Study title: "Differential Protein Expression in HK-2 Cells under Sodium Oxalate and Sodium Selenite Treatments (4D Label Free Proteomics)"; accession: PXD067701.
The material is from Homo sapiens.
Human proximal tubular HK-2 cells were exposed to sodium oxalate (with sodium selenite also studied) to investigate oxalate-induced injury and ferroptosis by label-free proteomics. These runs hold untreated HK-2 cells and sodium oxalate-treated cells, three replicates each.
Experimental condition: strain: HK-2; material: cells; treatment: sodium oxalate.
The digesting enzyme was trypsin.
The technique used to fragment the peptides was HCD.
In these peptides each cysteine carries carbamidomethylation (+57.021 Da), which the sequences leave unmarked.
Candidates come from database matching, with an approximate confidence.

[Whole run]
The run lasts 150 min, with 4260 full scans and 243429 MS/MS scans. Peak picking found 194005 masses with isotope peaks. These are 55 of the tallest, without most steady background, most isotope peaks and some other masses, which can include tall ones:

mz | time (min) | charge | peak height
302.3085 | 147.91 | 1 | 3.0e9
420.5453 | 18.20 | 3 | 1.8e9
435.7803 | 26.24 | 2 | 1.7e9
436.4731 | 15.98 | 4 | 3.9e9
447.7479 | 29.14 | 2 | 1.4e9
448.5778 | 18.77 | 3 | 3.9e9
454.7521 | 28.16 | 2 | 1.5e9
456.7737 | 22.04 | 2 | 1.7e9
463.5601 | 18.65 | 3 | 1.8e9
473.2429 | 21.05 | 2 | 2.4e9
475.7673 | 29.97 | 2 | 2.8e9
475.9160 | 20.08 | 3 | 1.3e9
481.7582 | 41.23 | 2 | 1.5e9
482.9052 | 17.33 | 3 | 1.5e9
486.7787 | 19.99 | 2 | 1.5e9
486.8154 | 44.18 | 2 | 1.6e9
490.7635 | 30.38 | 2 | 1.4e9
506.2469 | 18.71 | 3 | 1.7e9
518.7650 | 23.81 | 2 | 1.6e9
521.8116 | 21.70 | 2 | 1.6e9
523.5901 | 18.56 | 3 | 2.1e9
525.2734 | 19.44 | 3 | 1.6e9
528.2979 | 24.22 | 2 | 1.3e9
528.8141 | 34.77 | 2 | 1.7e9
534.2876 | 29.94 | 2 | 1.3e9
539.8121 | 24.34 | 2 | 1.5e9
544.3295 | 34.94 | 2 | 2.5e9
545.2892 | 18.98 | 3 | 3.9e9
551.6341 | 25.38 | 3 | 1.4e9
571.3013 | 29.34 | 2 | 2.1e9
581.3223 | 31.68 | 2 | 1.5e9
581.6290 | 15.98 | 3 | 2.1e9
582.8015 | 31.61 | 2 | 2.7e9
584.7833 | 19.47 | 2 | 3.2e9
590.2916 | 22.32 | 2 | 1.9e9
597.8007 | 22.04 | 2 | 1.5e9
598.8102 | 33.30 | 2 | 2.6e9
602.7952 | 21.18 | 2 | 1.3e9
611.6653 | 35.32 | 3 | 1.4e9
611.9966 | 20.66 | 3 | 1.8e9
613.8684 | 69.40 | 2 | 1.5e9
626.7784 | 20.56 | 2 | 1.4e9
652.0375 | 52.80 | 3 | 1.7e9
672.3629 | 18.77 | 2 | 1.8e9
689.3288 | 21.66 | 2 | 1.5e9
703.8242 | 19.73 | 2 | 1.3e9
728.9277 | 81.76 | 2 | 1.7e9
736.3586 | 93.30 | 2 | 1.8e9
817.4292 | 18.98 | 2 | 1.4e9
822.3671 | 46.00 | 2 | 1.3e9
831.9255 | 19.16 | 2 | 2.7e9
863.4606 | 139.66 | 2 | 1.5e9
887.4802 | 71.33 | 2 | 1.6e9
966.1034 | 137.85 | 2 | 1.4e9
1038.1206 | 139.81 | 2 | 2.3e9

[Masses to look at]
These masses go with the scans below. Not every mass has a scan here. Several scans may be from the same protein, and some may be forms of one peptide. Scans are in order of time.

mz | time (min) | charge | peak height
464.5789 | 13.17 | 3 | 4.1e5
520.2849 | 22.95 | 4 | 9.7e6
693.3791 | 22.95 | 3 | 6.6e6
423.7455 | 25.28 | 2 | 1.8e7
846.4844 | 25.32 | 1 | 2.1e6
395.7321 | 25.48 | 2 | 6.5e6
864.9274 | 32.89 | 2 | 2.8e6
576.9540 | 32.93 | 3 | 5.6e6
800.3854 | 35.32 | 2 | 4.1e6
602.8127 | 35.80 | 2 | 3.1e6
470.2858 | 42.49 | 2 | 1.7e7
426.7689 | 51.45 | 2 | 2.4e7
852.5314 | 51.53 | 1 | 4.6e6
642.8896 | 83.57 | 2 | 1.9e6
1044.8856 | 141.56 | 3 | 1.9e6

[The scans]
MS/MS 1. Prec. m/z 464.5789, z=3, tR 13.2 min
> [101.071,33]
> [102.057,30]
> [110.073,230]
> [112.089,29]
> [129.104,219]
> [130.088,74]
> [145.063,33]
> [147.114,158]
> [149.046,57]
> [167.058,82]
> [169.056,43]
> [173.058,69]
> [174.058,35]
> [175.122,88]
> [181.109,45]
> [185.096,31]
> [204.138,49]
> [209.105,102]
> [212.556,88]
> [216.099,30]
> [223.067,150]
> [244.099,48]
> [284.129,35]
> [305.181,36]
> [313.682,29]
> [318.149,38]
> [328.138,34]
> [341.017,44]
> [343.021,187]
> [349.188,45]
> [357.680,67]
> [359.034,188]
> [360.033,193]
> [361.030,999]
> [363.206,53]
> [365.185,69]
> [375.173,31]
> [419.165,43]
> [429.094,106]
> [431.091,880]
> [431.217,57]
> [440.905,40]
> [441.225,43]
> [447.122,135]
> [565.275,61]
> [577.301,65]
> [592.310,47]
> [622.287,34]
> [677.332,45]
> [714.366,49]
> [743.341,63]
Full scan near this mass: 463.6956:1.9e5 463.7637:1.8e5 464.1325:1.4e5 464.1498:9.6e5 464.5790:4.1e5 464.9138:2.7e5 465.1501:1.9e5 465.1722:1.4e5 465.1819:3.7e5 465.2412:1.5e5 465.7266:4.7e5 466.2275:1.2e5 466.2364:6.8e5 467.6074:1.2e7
Marked peaks: {"102.057": "E immonium", "110.073": "H immonium", "129.104": "y(1)-H2O", "130.088": "y(1)-NH3", "147.114": "y(1)", "181.109": "a(2)", "204.138": "y(2)", "209.105": "b(2)", "305.181": "y(3)", "357.680": "y(8)++", "565.275": "b(5)", "577.301": "y(7)", "592.310": "y(12)++", "714.366": "y(8)"}
Proposed sequence: AHENIIHGSGATGK
ID confidence: high, 99%

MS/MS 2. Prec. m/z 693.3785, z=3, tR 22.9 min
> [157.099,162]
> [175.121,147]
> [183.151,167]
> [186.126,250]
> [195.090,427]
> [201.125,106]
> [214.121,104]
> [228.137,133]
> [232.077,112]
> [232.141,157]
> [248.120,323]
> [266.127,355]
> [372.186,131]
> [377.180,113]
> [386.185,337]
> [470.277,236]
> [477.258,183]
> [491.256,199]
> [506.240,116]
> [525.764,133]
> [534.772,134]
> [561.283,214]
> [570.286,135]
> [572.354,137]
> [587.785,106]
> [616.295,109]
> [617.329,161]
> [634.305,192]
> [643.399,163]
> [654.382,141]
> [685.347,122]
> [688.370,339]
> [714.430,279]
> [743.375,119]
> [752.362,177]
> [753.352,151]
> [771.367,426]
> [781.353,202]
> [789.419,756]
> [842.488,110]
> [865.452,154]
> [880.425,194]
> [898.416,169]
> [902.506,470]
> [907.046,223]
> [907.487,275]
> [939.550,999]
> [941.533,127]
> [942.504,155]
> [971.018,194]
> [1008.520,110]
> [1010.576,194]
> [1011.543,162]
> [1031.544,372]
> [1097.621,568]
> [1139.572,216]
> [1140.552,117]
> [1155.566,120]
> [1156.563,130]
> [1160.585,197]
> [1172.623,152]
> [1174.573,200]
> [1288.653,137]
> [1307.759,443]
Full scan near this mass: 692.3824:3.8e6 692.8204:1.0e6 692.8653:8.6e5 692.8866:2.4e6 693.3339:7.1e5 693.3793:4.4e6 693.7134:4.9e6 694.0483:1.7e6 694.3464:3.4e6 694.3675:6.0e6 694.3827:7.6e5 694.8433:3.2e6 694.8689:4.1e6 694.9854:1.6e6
Marked peaks: {"175.121": "y(1)", "195.090": "b(2)", "201.125": "int IS", "214.121": "int AAA", "248.120": "b(3)-H2O", "266.127": "b(3)", "377.180": "b(8)-H2O++", "386.185": "b(8)++", "470.277": "y(10)++", "491.256": "b(10)++", "506.240": "int PSPSH", "525.764": "b(11)-H2O++", "534.772": "b(11)++", "561.283": "b(12)-H2O++", "570.286": "b(12)++", "572.354": "y(6)", "616.295": "b(7)-H2O", "634.305": "b(7)", "643.399": "y(7)", "654.382": "y(14)++", "714.430": "y(8)", "753.352": "b(8)-H2O", "771.367": "b(8)", "842.488": "y(9)", "939.550": "y(10)", "942.504": "y(20)++", "971.018": "y(21)++", "1010.576": "y(11)", "1097.621": "y(12)", "1139.572": "b(12)", "1307.759": "y(14)"}
Proposed sequence: HGAPSPSHPISAPQAAAAAALR
ID confidence: high, 99%
Probable second peptide in the scan: VGAEELTADQNLK (2+, m/z 694.37): b(2) 157.099, b(3) 228.137, y(5) 617.329, y(6) 688.370, y(7) 789.419, y(8) 902.506, y(9) 1031.544, y(10) 1160.585, y(12) 1288.653

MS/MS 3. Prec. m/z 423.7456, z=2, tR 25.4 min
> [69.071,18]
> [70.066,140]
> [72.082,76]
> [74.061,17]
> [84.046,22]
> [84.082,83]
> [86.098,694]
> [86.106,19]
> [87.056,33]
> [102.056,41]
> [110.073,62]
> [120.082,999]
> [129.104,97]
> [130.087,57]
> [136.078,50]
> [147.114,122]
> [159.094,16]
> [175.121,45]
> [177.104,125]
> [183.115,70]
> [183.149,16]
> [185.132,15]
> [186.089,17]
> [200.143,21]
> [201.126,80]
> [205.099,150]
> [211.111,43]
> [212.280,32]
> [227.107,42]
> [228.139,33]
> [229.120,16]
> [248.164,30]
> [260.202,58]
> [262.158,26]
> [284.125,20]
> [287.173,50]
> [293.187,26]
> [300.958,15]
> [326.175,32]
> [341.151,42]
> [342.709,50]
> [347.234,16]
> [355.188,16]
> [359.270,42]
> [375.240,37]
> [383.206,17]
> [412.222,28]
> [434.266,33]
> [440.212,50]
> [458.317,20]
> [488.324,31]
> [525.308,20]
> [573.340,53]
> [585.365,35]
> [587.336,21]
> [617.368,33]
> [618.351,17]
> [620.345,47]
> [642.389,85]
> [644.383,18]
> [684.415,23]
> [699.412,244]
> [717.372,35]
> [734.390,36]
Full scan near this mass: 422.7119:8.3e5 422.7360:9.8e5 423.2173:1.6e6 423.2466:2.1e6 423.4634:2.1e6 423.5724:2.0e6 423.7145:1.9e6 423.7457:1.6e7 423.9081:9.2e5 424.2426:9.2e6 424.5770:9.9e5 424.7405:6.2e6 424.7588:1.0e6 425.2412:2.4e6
Marked peaks: {"70.066": "P immonium", "72.082": "V immonium", "84.046": "E-H2O immonium", "84.082": "K-NH3 immonium", "86.098": "L/I immonium", "102.056": "E immonium", "120.082": "F immonium", "129.104": "y(1)-H2O", "130.087": "y(1)-NH3", "147.114": "y(1)", "177.104": "a(2)", "201.126": "int EV-CO", "205.099": "b(2)", "211.111": "int EV-H2O", "227.107": "int PE", "229.120": "int EV", "260.202": "y(2)", "284.125": "int GPE", "293.187": "y(5)++", "326.175": "int PEV", "341.151": "int GGPE", "359.270": "y(3)", "585.365": "y(5)", "642.389": "y(6)", "699.412": "y(7)"}
Proposed sequence: FGGPEVLK
ID confidence: high, 99%

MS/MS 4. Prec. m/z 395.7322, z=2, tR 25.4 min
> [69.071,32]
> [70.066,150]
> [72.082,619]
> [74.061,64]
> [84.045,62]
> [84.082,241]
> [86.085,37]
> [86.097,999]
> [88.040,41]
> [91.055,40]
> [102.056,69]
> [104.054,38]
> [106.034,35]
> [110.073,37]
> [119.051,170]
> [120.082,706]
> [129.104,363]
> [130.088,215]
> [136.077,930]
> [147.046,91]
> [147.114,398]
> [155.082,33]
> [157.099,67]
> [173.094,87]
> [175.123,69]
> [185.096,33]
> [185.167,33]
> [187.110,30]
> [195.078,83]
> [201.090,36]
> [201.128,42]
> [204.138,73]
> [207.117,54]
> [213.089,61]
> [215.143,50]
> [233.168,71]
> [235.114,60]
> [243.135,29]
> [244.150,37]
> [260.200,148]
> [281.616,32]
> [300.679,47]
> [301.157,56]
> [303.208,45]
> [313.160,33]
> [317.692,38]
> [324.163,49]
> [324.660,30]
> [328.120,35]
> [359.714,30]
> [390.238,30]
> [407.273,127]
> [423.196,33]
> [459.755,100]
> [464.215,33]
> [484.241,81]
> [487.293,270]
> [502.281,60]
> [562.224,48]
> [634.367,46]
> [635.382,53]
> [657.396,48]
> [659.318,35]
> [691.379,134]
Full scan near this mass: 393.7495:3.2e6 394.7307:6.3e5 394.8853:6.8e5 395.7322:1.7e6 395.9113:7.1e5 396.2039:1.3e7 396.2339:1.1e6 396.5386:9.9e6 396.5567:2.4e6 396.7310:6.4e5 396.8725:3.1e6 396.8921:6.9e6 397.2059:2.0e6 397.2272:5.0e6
Marked peaks: {"70.066": "P immonium", "72.082": "V immonium", "84.082": "K-NH3 immonium", "120.082": "F immonium", "129.104": "a(2)", "130.088": "y(1)-NH3", "147.114": "y(1)", "157.099": "b(2)", "185.096": "int PS", "187.110": "y(2)-NH3", "204.138": "y(2)", "244.150": "y(5)++", "303.208": "y(3)", "390.238": "y(4)", "487.293": "y(5)", "634.367": "y(6)", "691.379": "y(7)"}
Proposed sequence: VGFPSVGK
ID confidence: high, 99%

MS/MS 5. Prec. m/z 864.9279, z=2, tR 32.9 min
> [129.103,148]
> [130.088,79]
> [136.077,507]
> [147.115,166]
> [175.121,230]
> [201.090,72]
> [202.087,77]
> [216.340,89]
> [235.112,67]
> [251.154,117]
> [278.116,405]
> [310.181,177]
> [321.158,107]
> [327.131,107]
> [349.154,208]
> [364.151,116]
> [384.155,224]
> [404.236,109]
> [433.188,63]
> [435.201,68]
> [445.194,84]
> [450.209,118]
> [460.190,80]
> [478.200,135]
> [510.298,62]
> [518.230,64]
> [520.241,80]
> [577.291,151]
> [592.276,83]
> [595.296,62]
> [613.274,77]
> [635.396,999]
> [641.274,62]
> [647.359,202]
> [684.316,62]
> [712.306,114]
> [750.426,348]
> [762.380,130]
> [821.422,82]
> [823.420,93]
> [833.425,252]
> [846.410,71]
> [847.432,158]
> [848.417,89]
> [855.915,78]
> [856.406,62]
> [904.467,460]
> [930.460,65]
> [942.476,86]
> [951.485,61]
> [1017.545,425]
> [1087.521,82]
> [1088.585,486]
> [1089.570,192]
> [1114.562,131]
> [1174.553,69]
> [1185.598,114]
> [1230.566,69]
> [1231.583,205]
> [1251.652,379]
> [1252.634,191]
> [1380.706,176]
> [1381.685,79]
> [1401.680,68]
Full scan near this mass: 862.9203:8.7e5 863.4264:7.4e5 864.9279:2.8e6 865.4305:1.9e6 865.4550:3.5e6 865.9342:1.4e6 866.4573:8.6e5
Marked peaks: {"129.103": "y(1)-H2O", "130.088": "y(1)-NH3", "136.077": "Y immonium", "147.115": "y(1)", "201.090": "int AE", "235.112": "int YA", "278.116": "b(3)", "310.181": "y(2)", "321.158": "a(4)", "349.154": "b(4)", "460.190": "b(5)-H2O", "478.200": "b(5)", "510.298": "y(4)", "641.274": "b(6)", "647.359": "y(5)", "712.306": "b(7)", "762.380": "y(6)", "833.425": "y(7)", "855.915": "p-H2O++", "856.406": "p-NH3++", "904.467": "y(8)", "1017.545": "y(9)", "1088.585": "y(10)", "1251.652": "y(11)", "1380.706": "y(12)", "1401.680": "b(14)-H2O"}
Proposed sequence: GGYAEYALAADHTVYK
ID confidence: high, 99%

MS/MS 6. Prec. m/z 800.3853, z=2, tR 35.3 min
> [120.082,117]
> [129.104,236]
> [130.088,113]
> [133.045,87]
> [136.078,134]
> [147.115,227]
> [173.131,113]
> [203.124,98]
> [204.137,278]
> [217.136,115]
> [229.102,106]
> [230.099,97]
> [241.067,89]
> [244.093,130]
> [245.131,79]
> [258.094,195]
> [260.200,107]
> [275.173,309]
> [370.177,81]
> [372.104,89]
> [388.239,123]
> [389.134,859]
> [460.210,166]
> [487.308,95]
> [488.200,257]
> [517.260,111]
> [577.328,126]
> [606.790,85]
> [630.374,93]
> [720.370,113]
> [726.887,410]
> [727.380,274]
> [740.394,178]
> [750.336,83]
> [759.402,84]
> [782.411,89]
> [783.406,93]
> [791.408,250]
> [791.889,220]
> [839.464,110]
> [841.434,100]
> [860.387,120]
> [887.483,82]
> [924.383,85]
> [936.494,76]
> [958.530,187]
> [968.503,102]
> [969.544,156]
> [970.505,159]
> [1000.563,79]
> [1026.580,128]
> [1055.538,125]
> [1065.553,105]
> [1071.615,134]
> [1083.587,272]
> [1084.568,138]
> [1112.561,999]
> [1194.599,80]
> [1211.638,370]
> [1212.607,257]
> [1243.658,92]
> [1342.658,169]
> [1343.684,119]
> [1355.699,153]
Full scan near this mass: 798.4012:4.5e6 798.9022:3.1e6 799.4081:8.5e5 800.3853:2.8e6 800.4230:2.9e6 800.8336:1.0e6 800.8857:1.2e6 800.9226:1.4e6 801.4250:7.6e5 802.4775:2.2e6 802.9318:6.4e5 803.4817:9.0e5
Marked peaks: {"129.104": "y(1)-H2O", "130.088": "y(1)-NH3", "133.045": "a(1)", "136.078": "Y immonium", "147.115": "y(1)", "229.102": "int PM", "230.099": "a(2)", "258.094": "b(2)", "260.200": "y(2)", "389.134": "b(3)", "460.210": "a(4)", "488.200": "b(4)", "577.328": "y(5)", "720.370": "y(13)++", "740.394": "y(6)", "839.464": "y(7)", "860.387": "b(8)", "968.503": "y(8)", "1055.538": "y(9)", "1112.561": "y(10)", "1194.599": "y(11)-NH3", "1211.638": "y(11)", "1342.658": "y(12)"}
Proposed sequence: CPMVGSEVYSTEIK
ID confidence: high, 99%

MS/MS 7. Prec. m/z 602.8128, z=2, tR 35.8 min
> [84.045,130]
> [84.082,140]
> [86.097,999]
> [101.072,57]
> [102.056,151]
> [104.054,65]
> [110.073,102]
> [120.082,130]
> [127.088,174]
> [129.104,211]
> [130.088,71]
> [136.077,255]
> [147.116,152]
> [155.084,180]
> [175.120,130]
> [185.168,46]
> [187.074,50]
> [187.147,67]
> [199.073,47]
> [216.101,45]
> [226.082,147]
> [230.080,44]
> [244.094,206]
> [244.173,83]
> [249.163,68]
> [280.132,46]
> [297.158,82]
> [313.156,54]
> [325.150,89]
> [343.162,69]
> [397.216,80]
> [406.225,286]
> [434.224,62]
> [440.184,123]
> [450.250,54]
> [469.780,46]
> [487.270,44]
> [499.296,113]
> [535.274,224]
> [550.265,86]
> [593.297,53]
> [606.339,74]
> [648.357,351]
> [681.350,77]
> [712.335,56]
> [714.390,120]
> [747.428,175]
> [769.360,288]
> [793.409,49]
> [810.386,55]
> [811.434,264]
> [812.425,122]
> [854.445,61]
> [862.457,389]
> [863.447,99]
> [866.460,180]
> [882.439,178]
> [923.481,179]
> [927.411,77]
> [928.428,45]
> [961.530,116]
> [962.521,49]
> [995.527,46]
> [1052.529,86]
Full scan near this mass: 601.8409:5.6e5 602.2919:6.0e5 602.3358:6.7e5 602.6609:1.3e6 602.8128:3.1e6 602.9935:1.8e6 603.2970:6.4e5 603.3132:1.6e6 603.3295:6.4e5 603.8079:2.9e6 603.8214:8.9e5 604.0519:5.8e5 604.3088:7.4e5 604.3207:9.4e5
Marked peaks: {"84.045": "E-H2O immonium", "86.097": "L/I immonium", "101.072": "Q immonium", "102.056": "a(1)", "104.054": "M immonium", "175.120": "y(1)", "216.101": "a(2)", "226.082": "b(2)-H2O", "244.094": "b(2)", "325.150": "b(3)-H2O", "343.162": "b(3)", "434.224": "y(3)", "440.184": "b(4)-H2O", "535.274": "y(4)", "648.357": "y(5)", "747.428": "y(6)", "862.457": "y(7)", "882.439": "b(8)-NH3", "961.530": "y(8)"}
Proposed sequence: ENVDVLTQMR
ID confidence: high, 99%

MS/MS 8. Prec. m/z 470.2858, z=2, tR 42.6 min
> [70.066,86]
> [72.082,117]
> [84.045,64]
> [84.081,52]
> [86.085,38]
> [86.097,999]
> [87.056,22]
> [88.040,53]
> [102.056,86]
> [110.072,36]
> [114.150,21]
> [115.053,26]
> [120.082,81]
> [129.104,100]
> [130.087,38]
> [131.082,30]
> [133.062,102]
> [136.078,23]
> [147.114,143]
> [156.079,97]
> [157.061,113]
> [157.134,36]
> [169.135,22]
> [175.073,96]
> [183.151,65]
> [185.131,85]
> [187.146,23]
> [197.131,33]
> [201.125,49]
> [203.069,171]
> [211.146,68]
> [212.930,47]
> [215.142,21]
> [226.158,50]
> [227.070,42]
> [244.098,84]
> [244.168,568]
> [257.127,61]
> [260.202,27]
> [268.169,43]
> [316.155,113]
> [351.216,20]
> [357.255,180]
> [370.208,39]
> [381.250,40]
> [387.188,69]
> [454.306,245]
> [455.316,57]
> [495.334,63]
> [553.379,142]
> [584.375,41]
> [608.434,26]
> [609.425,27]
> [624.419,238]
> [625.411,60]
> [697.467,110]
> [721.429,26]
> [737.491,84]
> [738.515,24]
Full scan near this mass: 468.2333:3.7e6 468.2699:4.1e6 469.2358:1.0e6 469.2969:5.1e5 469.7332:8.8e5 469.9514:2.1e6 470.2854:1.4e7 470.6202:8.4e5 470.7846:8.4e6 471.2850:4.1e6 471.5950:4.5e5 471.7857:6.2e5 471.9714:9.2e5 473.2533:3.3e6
Marked peaks: {"70.066": "P immonium", "72.082": "V immonium", "84.081": "K-NH3 immonium", "86.097": "L/I immonium", "88.040": "D immonium", "129.104": "y(1)-H2O", "130.087": "y(1)-NH3", "147.114": "y(1)", "157.134": "int IA-CO", "169.135": "int VP-CO", "175.073": "a(2)", "183.151": "int PI-CO", "185.131": "int IA", "197.131": "int VP", "203.069": "b(2)", "211.146": "int PI", "226.158": "y(2)-H2O", "244.168": "y(2)", "268.169": "int AVP", "316.155": "b(3)", "357.255": "y(3)", "387.188": "b(4)", "454.306": "y(4)", "553.379": "y(5)", "624.419": "y(6)", "737.491": "y(7)"}
Proposed sequence: SDIAVPIPK
ID confidence: high, 99%

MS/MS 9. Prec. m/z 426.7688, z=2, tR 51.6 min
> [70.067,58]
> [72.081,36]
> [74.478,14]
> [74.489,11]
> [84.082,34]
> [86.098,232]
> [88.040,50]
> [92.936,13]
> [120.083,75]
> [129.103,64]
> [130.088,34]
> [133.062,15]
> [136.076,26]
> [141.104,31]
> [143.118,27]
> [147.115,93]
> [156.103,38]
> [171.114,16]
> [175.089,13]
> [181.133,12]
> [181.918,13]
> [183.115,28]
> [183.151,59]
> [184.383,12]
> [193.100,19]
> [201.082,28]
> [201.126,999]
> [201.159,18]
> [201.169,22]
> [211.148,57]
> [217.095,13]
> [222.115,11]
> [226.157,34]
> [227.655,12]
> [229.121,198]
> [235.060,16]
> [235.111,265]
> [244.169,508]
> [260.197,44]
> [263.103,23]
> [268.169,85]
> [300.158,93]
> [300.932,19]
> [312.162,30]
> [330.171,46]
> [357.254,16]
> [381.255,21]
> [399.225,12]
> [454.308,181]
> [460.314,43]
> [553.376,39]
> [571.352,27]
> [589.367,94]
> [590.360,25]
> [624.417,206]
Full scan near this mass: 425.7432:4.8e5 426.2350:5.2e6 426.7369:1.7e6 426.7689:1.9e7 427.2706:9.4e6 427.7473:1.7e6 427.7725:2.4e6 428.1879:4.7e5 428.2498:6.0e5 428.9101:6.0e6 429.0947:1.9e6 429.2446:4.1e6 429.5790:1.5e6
Against scan 8, this peptide measures about 87.03 Da lighter. Recurring here: that scan's y(1), y(2), y(3), y(4), y(5) and y(6). Moved by the same mass: that scan's b(3) to 229.121 (b(2) here), b(4) to 300.158 (b(3) here).
Marked peaks: {"70.067": "P immonium", "72.081": "V immonium", "84.082": "K-NH3 immonium", "86.098": "L/I immonium", "88.040": "a(1)", "129.103": "y(1)-H2O", "130.088": "y(1)-NH3", "143.118": "int AV-CO", "147.115": "y(1)", "171.114": "int AV", "183.151": "int PI-CO", "201.126": "a(2)", "211.148": "int PI", "226.157": "y(2)-H2O", "227.655": "y(4)++", "229.121": "b(2)", "244.169": "y(2)", "268.169": "int AVP", "300.158": "b(3)", "357.254": "y(3)", "381.255": "int IAVP", "399.225": "b(4)", "454.308": "y(4)", "553.376": "y(5)", "624.417": "y(6)"}
Proposed sequence: DIAVPIPK
ID confidence: high, 99%

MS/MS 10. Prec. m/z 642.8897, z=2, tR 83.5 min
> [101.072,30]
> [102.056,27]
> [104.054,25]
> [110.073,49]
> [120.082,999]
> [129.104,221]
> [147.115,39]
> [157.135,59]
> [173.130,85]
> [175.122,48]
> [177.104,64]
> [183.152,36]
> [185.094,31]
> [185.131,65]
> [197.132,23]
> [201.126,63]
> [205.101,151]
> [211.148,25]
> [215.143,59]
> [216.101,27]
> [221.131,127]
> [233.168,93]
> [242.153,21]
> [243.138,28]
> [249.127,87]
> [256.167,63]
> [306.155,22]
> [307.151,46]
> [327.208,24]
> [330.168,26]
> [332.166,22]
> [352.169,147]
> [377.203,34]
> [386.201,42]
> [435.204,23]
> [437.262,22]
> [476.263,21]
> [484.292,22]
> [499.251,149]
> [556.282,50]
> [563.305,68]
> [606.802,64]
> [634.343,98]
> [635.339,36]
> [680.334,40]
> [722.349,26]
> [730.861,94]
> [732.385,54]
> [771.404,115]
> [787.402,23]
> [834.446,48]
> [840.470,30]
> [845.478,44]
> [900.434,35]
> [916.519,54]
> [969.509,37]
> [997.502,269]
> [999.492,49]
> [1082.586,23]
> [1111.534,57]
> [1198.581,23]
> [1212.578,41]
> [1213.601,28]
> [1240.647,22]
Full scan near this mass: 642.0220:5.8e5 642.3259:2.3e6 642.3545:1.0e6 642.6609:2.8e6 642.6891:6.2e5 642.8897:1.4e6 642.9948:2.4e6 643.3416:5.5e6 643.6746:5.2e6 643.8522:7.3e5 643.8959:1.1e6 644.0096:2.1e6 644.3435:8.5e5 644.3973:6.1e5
Marked peaks: {"101.072": "Q immonium", "102.056": "E immonium", "129.104": "y(1)-H2O", "147.115": "y(1)", "157.135": "a(2)", "185.131": "b(2)", "256.167": "b(3)", "732.385": "y(7)", "845.478": "y(8)", "916.519": "y(9)"}
Proposed sequence: ALALAIAQELGSK
ID confidence: medium, 80%

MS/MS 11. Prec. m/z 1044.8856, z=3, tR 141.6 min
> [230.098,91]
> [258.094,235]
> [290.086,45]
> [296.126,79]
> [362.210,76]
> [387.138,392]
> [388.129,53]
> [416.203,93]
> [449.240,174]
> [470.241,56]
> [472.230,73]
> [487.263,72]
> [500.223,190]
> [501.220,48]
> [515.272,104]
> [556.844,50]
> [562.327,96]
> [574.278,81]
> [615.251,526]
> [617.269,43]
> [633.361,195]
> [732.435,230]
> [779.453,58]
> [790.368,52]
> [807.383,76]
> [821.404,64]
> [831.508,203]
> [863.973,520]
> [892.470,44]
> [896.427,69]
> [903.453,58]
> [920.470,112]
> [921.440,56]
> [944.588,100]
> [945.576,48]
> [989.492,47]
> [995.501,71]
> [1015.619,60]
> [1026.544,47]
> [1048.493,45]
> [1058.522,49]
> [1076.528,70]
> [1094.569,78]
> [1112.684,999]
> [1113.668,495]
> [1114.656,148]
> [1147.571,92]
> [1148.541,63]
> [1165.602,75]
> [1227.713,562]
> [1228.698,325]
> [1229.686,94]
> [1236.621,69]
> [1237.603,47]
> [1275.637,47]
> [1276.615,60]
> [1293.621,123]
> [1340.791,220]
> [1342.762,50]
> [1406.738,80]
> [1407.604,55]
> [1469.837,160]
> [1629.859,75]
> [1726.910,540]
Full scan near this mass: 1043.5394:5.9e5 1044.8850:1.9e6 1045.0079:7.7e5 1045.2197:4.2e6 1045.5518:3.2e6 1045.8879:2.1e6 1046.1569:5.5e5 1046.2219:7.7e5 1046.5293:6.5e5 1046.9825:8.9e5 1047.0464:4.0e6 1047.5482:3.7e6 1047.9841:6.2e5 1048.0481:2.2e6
Marked peaks: {"230.098": "int PC-CO", "258.094": "int PC", "290.086": "int CE", "362.210": "y(3)", "387.138": "int PCE", "416.203": "b(4)", "449.240": "y(4)", "500.223": "int LPCE", "515.272": "b(5)", "556.844": "y(11)++", "562.327": "y(5)", "615.251": "int PCEID", "633.361": "y(6)", "732.435": "y(7)", "790.368": "b(7)-NH3", "807.383": "b(7)", "831.508": "y(8)", "863.973": "y(16)++", "892.470": "a(8)", "903.453": "b(8)-NH3", "920.470": "b(8)", "944.588": "y(9)", "989.492": "b(9)-H2O", "1015.619": "y(10)", "1076.528": "b(10)-H2O", "1112.684": "y(11)", "1147.571": "b(11)-H2O", "1148.541": "b(11)-NH3", "1227.713": "y(12)", "1236.621": "b(12)", "1275.637": "b(13)-H2O", "1276.615": "b(13)-NH3", "1293.621": "b(13)", "1340.791": "y(13)", "1406.738": "b(14)", "1469.837": "y(14)", "1629.859": "y(15)", "1726.910": "y(16)"}
Proposed sequence: VAMNVYELSSAAGLPCEIDPALVVALSSQK
ID confidence: high, 99%

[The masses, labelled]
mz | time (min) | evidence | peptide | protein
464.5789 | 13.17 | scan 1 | AHENIIHGSGATGK | CRYZ
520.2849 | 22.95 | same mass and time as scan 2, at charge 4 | HGAPSPSHPISAPQAAAAAALR | NUP214
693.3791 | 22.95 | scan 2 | HGAPSPSHPISAPQAAAAAALR | NUP214
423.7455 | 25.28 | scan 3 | FGGPEVLK | CRYZ
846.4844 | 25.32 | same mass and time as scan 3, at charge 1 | FGGPEVLK | CRYZ
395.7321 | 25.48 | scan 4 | VGFPSVGK | DRG1
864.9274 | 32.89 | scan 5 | GGYAEYALAADHTVYK | CRYZ
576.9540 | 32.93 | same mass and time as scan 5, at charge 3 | GGYAEYALAADHTVYK | CRYZ
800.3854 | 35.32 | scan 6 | CPMVGSEVYSTEIK | RUVBL1
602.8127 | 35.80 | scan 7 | ENVDVLTQMR | NCKAP1
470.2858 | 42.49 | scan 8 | SDIAVPIPK | CRYZ
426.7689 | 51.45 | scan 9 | DIAVPIPK | CRYZ
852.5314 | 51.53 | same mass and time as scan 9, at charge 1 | DIAVPIPK | CRYZ
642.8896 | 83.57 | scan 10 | ALALAIAQELGSK (uncertain) | RUVBL1, if the peptide is right
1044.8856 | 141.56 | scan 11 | VAMNVYELSSAAGLPCEIDPALVVALSSQK | NCKAP1

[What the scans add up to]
- Scans 1, 3, 5, 8 and 9: 5 peptides of Quinone oxidoreductase (CRYZ, Q08257). These scans cover residues 16-23, 26-34, 101-116 and 311-324 of its 329 residues.
- Scans 7 and 11: 2 peptides of Nck-associated protein 1 (NCKAP1, Q9Y2A7). These scans cover residues 872-881 and 954-983 of its 1128 residues.